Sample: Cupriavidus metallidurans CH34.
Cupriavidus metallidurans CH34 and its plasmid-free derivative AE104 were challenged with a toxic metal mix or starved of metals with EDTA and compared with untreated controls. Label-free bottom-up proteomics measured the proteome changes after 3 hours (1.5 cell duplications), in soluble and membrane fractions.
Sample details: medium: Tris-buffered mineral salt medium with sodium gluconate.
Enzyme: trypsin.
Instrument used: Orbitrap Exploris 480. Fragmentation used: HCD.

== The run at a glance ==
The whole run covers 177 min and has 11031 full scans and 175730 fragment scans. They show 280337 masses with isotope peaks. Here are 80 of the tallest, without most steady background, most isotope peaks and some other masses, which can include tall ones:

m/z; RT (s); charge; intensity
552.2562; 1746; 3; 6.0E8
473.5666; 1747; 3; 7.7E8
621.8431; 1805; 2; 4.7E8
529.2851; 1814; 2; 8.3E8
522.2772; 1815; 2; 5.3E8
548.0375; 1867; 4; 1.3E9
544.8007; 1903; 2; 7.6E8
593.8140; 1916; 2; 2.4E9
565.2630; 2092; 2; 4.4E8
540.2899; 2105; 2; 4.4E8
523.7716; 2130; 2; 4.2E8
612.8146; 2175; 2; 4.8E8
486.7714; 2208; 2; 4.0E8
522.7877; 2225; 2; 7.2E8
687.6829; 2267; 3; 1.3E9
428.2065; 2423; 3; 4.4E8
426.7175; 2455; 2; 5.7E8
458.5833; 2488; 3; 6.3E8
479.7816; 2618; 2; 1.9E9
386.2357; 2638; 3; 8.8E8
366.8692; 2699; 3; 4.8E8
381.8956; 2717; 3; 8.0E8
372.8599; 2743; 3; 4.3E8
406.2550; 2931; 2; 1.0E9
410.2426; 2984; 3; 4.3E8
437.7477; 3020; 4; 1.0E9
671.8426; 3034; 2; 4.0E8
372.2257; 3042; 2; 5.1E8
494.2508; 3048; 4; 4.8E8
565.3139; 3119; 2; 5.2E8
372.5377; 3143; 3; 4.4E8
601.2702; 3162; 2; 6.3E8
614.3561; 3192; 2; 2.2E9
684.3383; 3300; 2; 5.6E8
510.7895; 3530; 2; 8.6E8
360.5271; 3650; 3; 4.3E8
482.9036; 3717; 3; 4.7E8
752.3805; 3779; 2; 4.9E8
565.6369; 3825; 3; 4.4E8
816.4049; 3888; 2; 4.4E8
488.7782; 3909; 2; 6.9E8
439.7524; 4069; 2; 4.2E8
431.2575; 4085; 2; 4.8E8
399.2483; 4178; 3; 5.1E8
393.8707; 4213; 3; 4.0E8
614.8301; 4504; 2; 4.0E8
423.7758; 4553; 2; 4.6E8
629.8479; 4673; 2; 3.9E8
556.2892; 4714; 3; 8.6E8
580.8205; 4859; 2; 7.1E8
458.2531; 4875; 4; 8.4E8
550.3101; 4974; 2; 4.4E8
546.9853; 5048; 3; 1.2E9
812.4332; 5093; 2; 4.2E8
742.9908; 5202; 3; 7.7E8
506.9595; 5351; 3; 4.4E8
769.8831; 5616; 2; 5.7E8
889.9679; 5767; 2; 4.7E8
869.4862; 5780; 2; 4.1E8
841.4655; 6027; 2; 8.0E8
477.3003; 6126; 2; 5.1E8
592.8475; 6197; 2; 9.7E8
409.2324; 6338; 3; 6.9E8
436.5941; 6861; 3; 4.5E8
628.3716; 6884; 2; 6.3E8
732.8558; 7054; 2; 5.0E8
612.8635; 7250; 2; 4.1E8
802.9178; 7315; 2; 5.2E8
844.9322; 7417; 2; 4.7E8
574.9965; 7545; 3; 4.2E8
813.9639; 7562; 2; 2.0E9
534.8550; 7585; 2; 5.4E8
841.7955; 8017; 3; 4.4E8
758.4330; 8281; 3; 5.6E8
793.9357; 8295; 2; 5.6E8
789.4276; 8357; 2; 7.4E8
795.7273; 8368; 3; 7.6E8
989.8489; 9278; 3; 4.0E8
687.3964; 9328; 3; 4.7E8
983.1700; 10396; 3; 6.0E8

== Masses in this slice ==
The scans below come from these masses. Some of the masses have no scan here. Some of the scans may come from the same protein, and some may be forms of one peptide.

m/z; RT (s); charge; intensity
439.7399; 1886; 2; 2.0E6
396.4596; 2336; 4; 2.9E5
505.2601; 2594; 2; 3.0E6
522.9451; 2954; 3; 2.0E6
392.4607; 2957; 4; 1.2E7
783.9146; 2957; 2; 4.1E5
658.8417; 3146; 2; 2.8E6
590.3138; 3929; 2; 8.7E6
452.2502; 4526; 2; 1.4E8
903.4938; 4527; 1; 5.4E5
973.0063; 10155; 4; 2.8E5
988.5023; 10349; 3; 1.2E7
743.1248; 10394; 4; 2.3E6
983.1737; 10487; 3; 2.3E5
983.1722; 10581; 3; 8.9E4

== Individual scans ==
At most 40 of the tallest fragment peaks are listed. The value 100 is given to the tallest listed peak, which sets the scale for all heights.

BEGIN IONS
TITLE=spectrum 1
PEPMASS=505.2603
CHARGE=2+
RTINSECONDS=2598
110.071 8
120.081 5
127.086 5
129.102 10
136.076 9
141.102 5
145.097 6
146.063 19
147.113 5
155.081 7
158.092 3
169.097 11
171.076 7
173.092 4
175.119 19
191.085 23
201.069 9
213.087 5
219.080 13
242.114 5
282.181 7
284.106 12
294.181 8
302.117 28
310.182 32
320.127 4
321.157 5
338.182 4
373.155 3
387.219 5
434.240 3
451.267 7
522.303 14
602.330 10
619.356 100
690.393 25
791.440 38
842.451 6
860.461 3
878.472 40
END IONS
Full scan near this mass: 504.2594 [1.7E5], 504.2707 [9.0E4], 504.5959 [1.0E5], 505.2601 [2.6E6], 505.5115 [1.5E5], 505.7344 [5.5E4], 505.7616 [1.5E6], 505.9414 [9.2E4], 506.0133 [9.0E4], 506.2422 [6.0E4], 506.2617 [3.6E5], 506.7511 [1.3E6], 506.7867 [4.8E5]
Possible identities:
- MSTAPALYR (prob. 99%)
Protein: Extra-cytoplasmic Solute Receptor (bug, Q1LS60)
Fragment matches: 175.119 is y1, 338.182 is y2, 451.267 is y3, 522.303 is y4, 619.356 is y5, 310.182 is y5++, 690.393 is y6, 791.440 is y7, 878.472 is y8, 219.080 is b2, 320.127 is b3, 158.092 is y1-NH3, 321.157 is y2-NH3, 434.240 is y3-NH3, 602.330 is y5-NH3, 387.219 is y7-H2O++, 860.461 is y8-H2O, 201.069 is b2-H2O, 302.117 is b3-H2O, 373.155 is b4-H2O, 191.085 is a2, 141.102 is internal AP-CO, 145.097 is internal TA-CO, 155.081 is internal TA-H2O, 169.097 is internal AP, 173.092 is internal TA, 282.181 is internal PAL, 136.076 is immonium Y

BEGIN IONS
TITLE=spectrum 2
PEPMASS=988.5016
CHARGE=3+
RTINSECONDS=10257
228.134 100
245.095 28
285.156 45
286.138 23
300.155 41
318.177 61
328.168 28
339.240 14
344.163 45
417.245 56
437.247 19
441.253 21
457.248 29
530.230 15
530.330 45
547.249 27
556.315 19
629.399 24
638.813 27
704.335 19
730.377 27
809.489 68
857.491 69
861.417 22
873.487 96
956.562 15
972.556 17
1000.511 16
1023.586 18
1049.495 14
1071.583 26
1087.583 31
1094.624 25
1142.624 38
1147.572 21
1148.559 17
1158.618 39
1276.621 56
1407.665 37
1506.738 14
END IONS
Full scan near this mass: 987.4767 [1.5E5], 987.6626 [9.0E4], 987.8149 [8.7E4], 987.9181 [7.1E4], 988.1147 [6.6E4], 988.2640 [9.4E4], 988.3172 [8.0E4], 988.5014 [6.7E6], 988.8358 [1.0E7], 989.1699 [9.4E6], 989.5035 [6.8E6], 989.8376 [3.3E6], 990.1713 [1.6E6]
Possible identities:
- NLGFDPLKDFEMVGEIADVPM[+15.9949]VLVGNK (prob. 99%)
Protein: Extra-cytoplasmic Solute Receptor (bug, Q1LS60)
Fragment matches: 318.177 is y3, 417.245 is y4, 530.330 is y5, 629.399 is y6, 873.487 is y8, 437.247 is y8++, 972.556 is y9, 1087.583 is y10, 1158.618 is y11, 228.134 is b2, 285.156 is b3, 547.249 is b5, 1000.511 is b9, 1147.572 is b10, 1276.621 is b11, 638.813 is b11++, 1407.665 is b12, 704.335 is b12++, 1506.738 is b13, 809.489 is y8-CH4SO, 1023.586 is y10-CH4SO, 1094.624 is y11-CH4SO, 530.230 is b5-NH3, 245.095 is internal PM[+15.9949], 286.138 is internal VGE, 300.155 is internal GEI, 339.240 is internal PLK, 344.163 is internal VPM[+15.9949], 457.248 is internal PM[+15.9949]VL, 556.315 is internal PM[+15.9949]VLV, 730.377 is internal PLKDFE

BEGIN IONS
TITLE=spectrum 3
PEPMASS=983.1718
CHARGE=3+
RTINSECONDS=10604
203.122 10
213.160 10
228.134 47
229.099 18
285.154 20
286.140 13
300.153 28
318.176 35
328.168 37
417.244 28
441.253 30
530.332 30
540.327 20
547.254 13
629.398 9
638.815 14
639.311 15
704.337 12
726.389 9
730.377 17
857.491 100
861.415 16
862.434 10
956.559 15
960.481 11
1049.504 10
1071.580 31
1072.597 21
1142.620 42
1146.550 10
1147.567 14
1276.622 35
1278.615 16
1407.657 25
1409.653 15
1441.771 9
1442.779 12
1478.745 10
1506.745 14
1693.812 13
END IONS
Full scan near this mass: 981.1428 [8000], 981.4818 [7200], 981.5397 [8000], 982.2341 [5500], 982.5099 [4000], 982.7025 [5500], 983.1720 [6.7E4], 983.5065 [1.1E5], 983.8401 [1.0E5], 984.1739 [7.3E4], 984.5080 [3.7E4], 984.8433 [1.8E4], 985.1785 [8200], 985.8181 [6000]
Compared with scan 2, the neutral mass is about 15.99 Da lighter. The peaks in common include scan 2's b11++, b12, b12++, b13, y3, y4, y5 and y6. Moved by the same mass: that scan's y8 to 857.491, y9 to 956.559, y10 to 1071.580, y11 to 1142.620.
Possible identities:
- NLGFDPLKDFEMVGEIADVPMVLVGNK (prob. 99%)
Protein: Extra-cytoplasmic Solute Receptor (bug, Q1LS60)
Fragment matches: 318.176 is y3, 417.244 is y4, 530.332 is y5, 629.398 is y6, 857.491 is y8, 956.559 is y9, 1071.580 is y10, 1142.620 is y11, 1441.771 is y14, 228.134 is b2, 285.154 is b3, 547.254 is b5, 1147.567 is b10, 1276.622 is b11, 638.815 is b11++, 1407.657 is b12, 704.337 is b12++, 1506.745 is b13, 213.160 is internal VL, 229.099 is internal PM, 286.140 is internal VGE, 300.153 is internal GEI, 328.168 is internal VPM, 441.253 is internal PMVL, 730.377 is internal PLKDFE, 639.311 is b11++ iso1, 1442.779 is y14 iso1

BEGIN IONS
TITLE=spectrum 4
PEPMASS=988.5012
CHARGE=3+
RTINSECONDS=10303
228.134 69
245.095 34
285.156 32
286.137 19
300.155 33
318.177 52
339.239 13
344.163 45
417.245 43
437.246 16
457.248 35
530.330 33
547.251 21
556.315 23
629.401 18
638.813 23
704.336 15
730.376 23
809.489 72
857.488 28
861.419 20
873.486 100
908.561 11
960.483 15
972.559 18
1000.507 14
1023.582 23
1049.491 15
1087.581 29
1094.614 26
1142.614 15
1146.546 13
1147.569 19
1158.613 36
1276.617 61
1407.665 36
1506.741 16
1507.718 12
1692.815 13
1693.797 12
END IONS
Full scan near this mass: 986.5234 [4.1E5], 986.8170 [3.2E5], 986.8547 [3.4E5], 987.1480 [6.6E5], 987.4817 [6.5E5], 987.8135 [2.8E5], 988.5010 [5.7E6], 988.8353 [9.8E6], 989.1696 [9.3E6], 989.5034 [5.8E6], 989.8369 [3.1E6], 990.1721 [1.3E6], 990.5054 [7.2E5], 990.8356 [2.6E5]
Same precursor as scan 2. Recurring here: that scan's y4, y5, y6, y8, y8++, y9, y10 and y11.
Possible identities:
- NLGFDPLKDFEMVGEIADVPM[+15.9949]VLVGNK (prob. 99%)
Protein: Extra-cytoplasmic Solute Receptor (bug, Q1LS60)
Fragment matches: 318.177 is y3, 417.245 is y4, 530.330 is y5, 629.401 is y6, 873.486 is y8, 437.246 is y8++, 972.559 is y9, 1087.581 is y10, 1158.613 is y11, 228.134 is b2, 285.156 is b3, 547.251 is b5, 1000.507 is b9, 1147.569 is b10, 1276.617 is b11, 638.813 is b11++, 1407.665 is b12, 704.336 is b12++, 1506.741 is b13, 809.489 is y8-CH4SO, 908.561 is y9-CH4SO, 1023.582 is y10-CH4SO, 1094.614 is y11-CH4SO, 245.095 is internal PM[+15.9949], 286.137 is internal VGE, 300.155 is internal GEI, 339.239 is internal PLK, 344.163 is internal VPM[+15.9949], 457.248 is internal PM[+15.9949]VL, 556.315 is internal PM[+15.9949]VLV, 730.376 is internal PLKDFE

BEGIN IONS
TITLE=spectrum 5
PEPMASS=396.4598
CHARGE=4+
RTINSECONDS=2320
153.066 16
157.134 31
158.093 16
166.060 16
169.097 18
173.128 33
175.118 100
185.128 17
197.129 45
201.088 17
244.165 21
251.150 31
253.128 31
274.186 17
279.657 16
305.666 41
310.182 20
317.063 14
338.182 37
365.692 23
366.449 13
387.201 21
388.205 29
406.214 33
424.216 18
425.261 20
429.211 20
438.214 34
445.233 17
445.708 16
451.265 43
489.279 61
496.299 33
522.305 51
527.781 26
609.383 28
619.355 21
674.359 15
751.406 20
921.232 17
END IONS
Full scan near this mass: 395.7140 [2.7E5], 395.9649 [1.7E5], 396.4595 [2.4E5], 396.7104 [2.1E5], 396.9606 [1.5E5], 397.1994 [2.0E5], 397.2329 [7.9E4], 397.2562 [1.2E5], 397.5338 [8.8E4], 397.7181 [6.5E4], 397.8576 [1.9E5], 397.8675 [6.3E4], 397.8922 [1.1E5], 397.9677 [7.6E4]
Relative to scan 1, this peptide measures about 573.30 Da heavier. Shared peaks include that scan's y1, y2, y3, y4, y5 and y5++.
Possible identities:
- IHHIGM[+15.9949]STAPALYR (prob. 99%)
Protein: Extra-cytoplasmic Solute Receptor (bug, Q1LS60)
Fragment matches: 175.118 is y1, 338.182 is y2, 451.265 is y3, 522.305 is y4, 619.355 is y5, 310.182 is y5++, 251.150 is b2, 388.205 is b3, 279.657 is b5++, 158.093 is y1-NH3, 438.214 is b8-H2O++, 445.233 is internal HHIG

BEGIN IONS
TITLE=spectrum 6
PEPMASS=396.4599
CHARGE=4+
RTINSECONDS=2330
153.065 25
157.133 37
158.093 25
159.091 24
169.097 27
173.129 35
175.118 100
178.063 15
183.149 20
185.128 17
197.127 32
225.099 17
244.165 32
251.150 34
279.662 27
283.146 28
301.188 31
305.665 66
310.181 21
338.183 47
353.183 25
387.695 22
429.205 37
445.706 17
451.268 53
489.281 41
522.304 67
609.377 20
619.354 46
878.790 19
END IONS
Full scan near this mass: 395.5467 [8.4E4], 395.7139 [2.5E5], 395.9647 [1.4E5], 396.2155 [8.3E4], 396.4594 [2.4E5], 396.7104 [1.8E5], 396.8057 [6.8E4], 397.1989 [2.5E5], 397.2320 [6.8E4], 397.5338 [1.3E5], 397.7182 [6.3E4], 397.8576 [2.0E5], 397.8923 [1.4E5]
Same precursor as scan 5 and at about the same time. The peaks in common include that scan's b2, b5++, y1, y2, y3, y4, y5 and y5++.
Possible identities:
- IHHIGM[+15.9949]STAPALYR (prob. 98%)
Protein: Extra-cytoplasmic Solute Receptor (bug, Q1LS60)
Fragment matches: 175.118 is y1, 338.183 is y2, 451.268 is y3, 522.304 is y4, 619.354 is y5, 310.181 is y5++, 251.150 is b2, 279.662 is b5++, 353.183 is b6++, 158.093 is y1-NH3, 387.695 is b7-H2O++, 157.133 is internal AL-CO, 169.097 is internal AP, 185.128 is internal AL

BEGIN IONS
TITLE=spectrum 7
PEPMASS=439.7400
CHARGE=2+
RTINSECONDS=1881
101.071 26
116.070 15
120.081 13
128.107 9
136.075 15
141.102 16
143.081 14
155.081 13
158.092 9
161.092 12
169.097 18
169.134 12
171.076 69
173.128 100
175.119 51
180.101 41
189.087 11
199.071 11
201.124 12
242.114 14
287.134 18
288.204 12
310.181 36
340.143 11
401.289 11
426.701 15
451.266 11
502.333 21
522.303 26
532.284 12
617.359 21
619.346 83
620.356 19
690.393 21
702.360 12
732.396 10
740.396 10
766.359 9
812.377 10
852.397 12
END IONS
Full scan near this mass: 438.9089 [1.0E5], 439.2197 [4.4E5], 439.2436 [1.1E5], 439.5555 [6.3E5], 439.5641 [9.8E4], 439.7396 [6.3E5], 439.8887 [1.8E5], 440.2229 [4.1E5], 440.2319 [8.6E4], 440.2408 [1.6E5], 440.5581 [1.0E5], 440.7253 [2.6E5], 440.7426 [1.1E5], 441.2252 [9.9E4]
Compared with scan 1, this peptide measures about 131.04 Da lighter. Recurring here: scan 1's y1, y3, y4, y5++ and y6. Shifted by that mass: that scan's b3 to 189.087 (b2 here).
Possible identities:
- STAPALYR (prob. 99%)
Protein: Extra-cytoplasmic Solute Receptor (bug, Q1LS60)
Fragment matches: 175.119 is y1, 451.266 is y3, 522.303 is y4, 310.181 is y5++, 690.393 is y6, 189.087 is b2, 158.092 is y1-NH3, 171.076 is b2-H2O, 242.114 is b3-H2O, 161.092 is a2, 141.102 is internal AP-CO, 169.097 is internal AP, 136.075 is immonium Y

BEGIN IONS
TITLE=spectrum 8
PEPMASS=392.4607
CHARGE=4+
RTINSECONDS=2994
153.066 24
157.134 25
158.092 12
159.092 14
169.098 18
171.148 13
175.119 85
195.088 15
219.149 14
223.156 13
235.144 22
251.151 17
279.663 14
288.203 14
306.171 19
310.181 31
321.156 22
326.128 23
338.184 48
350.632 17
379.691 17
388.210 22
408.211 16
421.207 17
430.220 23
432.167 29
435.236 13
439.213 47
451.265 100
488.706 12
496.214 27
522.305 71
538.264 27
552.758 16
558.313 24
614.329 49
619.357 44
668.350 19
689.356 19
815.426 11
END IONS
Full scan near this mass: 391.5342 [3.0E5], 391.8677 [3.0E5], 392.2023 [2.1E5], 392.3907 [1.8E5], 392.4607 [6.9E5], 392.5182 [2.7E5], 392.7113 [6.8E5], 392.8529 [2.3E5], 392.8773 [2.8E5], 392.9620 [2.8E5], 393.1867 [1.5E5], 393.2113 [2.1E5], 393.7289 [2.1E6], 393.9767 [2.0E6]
Relative to scan 5, the neutral mass is about 16.00 Da lighter. Recurring here: scan 5's b3, b5++, y1, y2, y3, y4, y5 and y5++.
Possible identities:
- IHHIGMSTAPALYR (prob. 99%)
Protein: Extra-cytoplasmic Solute Receptor (bug, Q1LS60)
Fragment matches: 175.119 is y1, 338.184 is y2, 451.265 is y3, 522.305 is y4, 619.357 is y5, 310.181 is y5++, 251.151 is b2, 388.210 is b3, 558.313 is b5, 279.663 is b5++, 689.356 is b6, 158.092 is y1-NH3, 321.156 is y2-NH3, 379.691 is b7-H2O++, 430.220 is b8-H2O++, 223.156 is a2, 169.098 is internal AP, 439.213 is internal HIGM

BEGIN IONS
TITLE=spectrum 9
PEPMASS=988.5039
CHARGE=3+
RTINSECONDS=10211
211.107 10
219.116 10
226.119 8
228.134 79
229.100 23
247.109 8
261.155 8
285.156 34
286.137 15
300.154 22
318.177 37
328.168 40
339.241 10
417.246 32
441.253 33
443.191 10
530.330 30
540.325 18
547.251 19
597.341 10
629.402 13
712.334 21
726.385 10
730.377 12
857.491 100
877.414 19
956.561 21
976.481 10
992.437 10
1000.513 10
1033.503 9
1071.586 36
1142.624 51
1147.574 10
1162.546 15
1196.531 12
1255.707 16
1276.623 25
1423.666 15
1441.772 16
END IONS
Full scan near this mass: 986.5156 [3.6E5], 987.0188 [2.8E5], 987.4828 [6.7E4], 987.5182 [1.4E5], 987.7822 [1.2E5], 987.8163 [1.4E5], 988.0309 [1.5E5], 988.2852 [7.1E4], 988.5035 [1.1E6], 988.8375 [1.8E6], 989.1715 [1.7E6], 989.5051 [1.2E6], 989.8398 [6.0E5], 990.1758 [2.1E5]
Same precursor as scan 2. A modification may sit on another residue here, which would move the fragments between the two sites. Recurring here: that scan's b5, b9, b10, b11, y3, y4, y5 and y6.
Possible identities:
- NLGFDPLKDFEM[+15.9949]VGEIADVPMVLVGNK (prob. 99%)
Protein: Extra-cytoplasmic Solute Receptor (bug, Q1LS60)
Fragment matches: 261.155 is y2, 318.177 is y3, 417.246 is y4, 530.330 is y5, 629.402 is y6, 857.491 is y8, 956.561 is y9, 1071.586 is y10, 1142.624 is y11, 1255.707 is y12, 1441.772 is y14, 228.134 is b2, 285.156 is b3, 547.251 is b5, 1000.513 is b9, 1147.574 is b10, 1276.623 is b11, 1423.666 is b12, 712.334 is b12++, 211.107 is b2-NH3, 219.116 is internal M[+15.9949]V-CO, 229.100 is internal PM, 247.109 is internal M[+15.9949]V, 300.154 is internal GEI, 328.168 is internal VPM, 339.241 is internal PLK, 441.253 is internal PMVL, 540.325 is internal PMVLV, 597.341 is internal PMVLVG, 730.377 is internal PLKDFE

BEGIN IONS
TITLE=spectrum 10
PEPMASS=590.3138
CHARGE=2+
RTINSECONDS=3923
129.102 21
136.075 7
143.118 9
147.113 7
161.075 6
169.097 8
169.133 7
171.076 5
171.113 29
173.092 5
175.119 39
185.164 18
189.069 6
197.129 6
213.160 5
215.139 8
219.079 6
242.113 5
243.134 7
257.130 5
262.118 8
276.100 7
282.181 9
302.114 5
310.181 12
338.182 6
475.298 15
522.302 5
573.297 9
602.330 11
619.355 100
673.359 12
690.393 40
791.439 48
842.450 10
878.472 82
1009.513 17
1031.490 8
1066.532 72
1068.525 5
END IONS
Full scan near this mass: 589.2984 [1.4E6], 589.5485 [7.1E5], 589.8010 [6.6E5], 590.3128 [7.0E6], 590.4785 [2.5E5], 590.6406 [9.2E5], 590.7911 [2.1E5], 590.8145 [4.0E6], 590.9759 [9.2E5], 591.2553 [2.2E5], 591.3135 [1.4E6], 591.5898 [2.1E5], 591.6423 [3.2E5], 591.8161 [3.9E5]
Relative to scan 1, this peptide measures about 170.11 Da heavier. Shared peaks include scan 1's y1, y2, y4, y5, y5++, y6, y7 and y8.
Possible identities:
- IGMSTAPALYR (prob. 99%)
Protein: Extra-cytoplasmic Solute Receptor (bug, Q1LS60)
Fragment matches: 175.119 is y1, 338.182 is y2, 522.302 is y4, 619.355 is y5, 310.181 is y5++, 690.393 is y6, 791.439 is y7, 878.472 is y8, 1009.513 is y9, 1066.532 is y10, 171.113 is b2, 842.450 is b9, 602.330 is y5-NH3, 673.359 is y6-NH3, 143.118 is a2, 161.075 is internal GM-CO, 169.097 is internal AP, 173.092 is internal TA, 189.069 is internal GM, 219.079 is internal MS, 276.100 is internal GMS, 282.181 is internal PAL, 136.075 is immonium Y

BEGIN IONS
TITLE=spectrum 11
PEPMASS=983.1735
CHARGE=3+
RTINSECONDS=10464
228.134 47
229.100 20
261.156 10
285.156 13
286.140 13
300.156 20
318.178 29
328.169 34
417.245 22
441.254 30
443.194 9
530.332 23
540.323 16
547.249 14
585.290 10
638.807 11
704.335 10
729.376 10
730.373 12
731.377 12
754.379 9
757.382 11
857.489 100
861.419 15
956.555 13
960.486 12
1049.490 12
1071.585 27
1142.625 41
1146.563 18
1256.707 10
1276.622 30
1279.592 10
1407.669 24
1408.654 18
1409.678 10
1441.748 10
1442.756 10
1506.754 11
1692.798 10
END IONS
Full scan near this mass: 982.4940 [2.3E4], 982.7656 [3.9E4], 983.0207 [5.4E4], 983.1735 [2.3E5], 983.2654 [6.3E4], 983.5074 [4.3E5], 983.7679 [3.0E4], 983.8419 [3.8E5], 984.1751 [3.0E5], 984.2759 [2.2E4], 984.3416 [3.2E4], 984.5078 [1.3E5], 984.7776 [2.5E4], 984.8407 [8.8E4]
Same precursor as scan 3, but 2 min earlier. Shared peaks include scan 3's y3, y4, y5, y8, y9, y10, y11 and y14.
Possible identities:
- NLGFDPLKDFEMVGEIADVPMVLVGNK (prob. 99%)
Protein: Extra-cytoplasmic Solute Receptor (bug, Q1LS60)
Fragment matches: 261.156 is y2, 318.178 is y3, 417.245 is y4, 530.332 is y5, 857.489 is y8, 956.555 is y9, 1071.585 is y10, 1142.625 is y11, 1441.748 is y14, 228.134 is b2, 285.156 is b3, 547.249 is b5, 757.382 is b7, 1276.622 is b11, 638.807 is b11++, 1407.669 is b12, 704.335 is b12++, 1506.754 is b13, 1692.798 is b15, 229.100 is internal PM, 286.140 is internal VGE, 300.156 is internal GEI, 328.169 is internal VPM, 441.254 is internal PMVL, 443.194 is internal DVPM, 540.323 is internal PMVLV, 730.373 is internal PLKDFE, 1442.756 is y14 iso1

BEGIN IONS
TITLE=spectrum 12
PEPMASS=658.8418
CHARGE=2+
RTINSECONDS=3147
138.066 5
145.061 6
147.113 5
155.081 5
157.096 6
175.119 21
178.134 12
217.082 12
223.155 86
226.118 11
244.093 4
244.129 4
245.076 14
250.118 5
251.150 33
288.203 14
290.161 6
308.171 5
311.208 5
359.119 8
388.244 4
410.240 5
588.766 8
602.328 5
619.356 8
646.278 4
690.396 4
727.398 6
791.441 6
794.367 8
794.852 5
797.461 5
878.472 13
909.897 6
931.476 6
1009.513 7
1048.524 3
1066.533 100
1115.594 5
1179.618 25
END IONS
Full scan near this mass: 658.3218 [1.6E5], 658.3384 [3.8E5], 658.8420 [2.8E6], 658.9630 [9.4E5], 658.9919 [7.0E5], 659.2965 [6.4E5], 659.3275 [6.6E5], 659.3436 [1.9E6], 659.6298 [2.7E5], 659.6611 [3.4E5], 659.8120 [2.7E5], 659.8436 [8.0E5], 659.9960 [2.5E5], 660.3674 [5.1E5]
Compared with scan 10, this peptide measures about 137.06 Da heavier. Recurring here: scan 10's y1, y5, y6, y7, y8, y9 and y10. Shifted by that mass: that scan's b2 to 308.171 (b3 here).
Possible identities:
- HIGMSTAPALYR (prob. 99%)
Protein: Extra-cytoplasmic Solute Receptor (bug, Q1LS60)
Fragment matches: 175.119 is y1, 619.356 is y5, 690.396 is y6, 791.441 is y7, 878.472 is y8, 1009.513 is y9, 1066.533 is y10, 1179.618 is y11, 251.150 is b2, 308.171 is b3, 602.328 is y5-NH3, 1048.524 is y10-H2O, 290.161 is b3-H2O, 223.155 is a2

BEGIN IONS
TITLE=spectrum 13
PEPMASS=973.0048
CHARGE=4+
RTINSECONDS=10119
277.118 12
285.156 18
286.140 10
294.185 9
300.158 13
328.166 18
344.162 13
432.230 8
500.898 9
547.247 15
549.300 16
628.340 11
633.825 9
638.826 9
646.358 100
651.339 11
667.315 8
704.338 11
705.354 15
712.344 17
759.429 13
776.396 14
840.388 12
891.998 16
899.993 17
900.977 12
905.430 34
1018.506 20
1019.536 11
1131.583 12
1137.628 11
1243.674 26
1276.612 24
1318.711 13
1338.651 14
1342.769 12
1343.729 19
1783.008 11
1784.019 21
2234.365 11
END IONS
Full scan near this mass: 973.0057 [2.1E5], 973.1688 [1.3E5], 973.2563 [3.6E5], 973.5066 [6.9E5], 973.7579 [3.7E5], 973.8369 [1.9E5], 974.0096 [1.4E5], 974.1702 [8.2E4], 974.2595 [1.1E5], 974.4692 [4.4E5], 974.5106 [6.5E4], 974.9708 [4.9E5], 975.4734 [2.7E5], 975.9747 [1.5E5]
Possible identities:
- NLGFDPLKDFEM[+15.9949]VGEIADVPMVLVGNK[+57.0215]QLPPASFK (prob. 20%)
- NLGFDPLKDFEMVGEIADVPM[+15.9949]VLVGNK[+57.0215]QLPPASFK (prob. 15%)
Positional isomers that this scan does not fully resolve.
Protein: Extra-cytoplasmic Solute Receptor (bug, Q1LS60), if the peptide is right
Fragment matches for the leading candidate: 294.185 is y2, 549.300 is y5, 646.358 is y6, 759.429 is y7, 1243.674 is y11, 1342.769 is y12, 1783.008 is y16, 891.998 is y16++, 285.156 is b3, 432.230 is b4, 547.247 is b5, 1276.612 is b11, 638.826 is b11++, 712.344 is b12++, 628.340 is y6-H2O, 277.118 is internal FE, 286.140 is internal VGE, 300.158 is internal GEI, 1784.019 is y16 iso1

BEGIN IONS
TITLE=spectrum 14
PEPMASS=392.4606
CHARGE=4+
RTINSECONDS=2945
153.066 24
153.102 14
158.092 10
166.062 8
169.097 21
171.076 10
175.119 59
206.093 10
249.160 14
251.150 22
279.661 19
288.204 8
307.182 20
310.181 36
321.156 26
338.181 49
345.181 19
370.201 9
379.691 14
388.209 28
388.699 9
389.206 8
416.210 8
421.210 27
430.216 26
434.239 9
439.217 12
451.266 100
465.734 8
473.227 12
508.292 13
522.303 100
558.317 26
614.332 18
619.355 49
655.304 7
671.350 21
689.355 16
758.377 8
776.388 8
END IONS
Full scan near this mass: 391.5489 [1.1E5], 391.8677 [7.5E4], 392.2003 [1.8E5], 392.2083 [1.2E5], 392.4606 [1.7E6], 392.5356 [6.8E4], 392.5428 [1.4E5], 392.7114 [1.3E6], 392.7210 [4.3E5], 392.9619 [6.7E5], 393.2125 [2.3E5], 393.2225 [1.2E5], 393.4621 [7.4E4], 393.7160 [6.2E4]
Same precursor as scan 8. The peaks in common include scan 8's b5++, b6, y1, y2, y3, y4, y5 and y5++.
Possible identities:
- IHHIGMSTAPALYR (prob. 99%)
Protein: Extra-cytoplasmic Solute Receptor (bug, Q1LS60)
Fragment matches: 175.119 is y1, 338.181 is y2, 451.266 is y3, 522.303 is y4, 619.355 is y5, 310.181 is y5++, 251.150 is b2, 388.209 is b3, 558.317 is b5, 279.661 is b5++, 689.355 is b6, 345.181 is b6++, 776.388 is b7, 388.699 is b7++, 439.217 is b8++, 158.092 is y1-NH3, 321.156 is y2-NH3, 434.239 is y3-NH3, 370.201 is b3-H2O, 671.350 is b6-H2O, 758.377 is b7-H2O, 379.691 is b7-H2O++, 430.216 is b8-H2O++, 465.734 is b9-H2O++, 169.097 is internal AP

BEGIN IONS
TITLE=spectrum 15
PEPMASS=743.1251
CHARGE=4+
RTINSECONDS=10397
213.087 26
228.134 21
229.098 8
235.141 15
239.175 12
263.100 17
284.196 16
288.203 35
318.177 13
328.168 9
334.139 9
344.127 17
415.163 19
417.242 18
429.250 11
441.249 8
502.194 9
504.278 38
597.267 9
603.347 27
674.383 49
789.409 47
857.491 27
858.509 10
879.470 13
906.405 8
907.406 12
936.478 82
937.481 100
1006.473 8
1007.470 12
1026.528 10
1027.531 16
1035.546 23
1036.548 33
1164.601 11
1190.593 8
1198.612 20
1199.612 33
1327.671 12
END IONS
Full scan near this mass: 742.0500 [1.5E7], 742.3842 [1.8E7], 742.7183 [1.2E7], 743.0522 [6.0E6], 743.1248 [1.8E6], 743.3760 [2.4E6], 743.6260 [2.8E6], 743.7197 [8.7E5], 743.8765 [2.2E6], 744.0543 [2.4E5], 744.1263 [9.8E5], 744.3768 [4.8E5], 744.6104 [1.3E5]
Possible identities:
- NLGFDPLKDFEMVGEIADVPMVLVGNK and a sodium ion in place of a proton (+21.982 Da), position not fixed by the fragments (prob. 40%)
Protein: Extra-cytoplasmic Solute Receptor (bug, Q1LS60), if the peptide is right
Fragment matches: 318.177 is y3, 417.242 is y4, 857.491 is y8, 429.250 is y8++, 1164.601 is y11, 228.134 is b2, 1007.470 is b18++

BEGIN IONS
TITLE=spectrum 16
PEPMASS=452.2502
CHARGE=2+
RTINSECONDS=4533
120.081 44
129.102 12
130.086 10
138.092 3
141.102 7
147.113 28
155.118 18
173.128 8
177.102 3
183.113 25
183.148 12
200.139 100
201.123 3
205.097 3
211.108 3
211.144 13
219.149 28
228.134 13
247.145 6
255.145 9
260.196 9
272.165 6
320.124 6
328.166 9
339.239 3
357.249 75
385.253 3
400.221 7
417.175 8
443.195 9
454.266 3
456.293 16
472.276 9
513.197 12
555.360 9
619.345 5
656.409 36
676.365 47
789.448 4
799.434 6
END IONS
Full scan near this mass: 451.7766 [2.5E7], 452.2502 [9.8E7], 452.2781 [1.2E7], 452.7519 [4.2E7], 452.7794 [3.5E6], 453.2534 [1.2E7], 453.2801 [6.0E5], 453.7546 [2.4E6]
Possible identities:
- NLGFDPLK (prob. 99%)
Protein: Extra-cytoplasmic Solute Receptor (bug, Q1LS60)
Fragment matches: 147.113 is y1, 260.196 is y2, 357.249 is y3, 472.276 is y4, 619.345 is y5, 676.365 is y6, 789.448 is y7, 228.134 is b2, 129.102 is y1-H2O, 130.086 is y1-NH3, 339.239 is y3-H2O, 454.266 is y4-H2O, 211.108 is b2-NH3, 200.139 is a2, 177.102 is internal GF-CO, 183.148 is internal PL-CO, 205.097 is internal GF, 211.144 is internal PL, 320.124 is internal GFD, 417.175 is internal GFDP, 120.081 is immonium F
Probable co-eluting peptide: FVTVALPR, charge 2, m/z 451.78; its peaks: 247.145 is b2, 385.253 is y3, 456.293 is y4, 555.360 is y5, 656.409 is y6

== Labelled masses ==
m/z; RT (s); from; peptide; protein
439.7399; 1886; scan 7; STAPALYR; bug
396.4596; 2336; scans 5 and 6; IHHIGM[+15.9949]STAPALYR; bug
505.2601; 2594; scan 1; MSTAPALYR; bug
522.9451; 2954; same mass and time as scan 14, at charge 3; IHHIGMSTAPALYR; bug
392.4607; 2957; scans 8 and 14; IHHIGMSTAPALYR; bug
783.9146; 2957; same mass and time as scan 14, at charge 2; IHHIGMSTAPALYR; bug
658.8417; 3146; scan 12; HIGMSTAPALYR; bug
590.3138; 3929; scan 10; IGMSTAPALYR; bug
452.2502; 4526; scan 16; NLGFDPLK; bug
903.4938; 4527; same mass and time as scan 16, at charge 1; NLGFDPLK; bug
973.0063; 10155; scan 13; NLGFDPLKDFEM[+15.9949]VGEIADVPMVLVGNK[+57.0215]QLPPASFK (only a guess); bug, if the peptide is right
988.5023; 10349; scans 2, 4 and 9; NLGFDPLKDFEM[+15.9949]VGEIADVPMVLVGNK; bug
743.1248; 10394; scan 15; NLGFDPLKDFEMVGEIADVPMVLVGNK with a sodium ion in place of a proton (+21.982 Da) (unlocalised) (only a guess); bug, if the peptide is right
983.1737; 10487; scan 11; NLGFDPLKDFEMVGEIADVPMVLVGNK; bug
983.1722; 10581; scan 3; NLGFDPLKDFEMVGEIADVPMVLVGNK; bug

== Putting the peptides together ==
- Scans 1, 2, 3, 4, 5, 6, 7, 8, 9, 10, 11, 12, 14 and 16: 7 peptides of Extra-cytoplasmic Solute Receptor (bug, Q1LS60). These scans cover residues 94-134 of its 328 residues. Scans 13 and 15 may belong here too.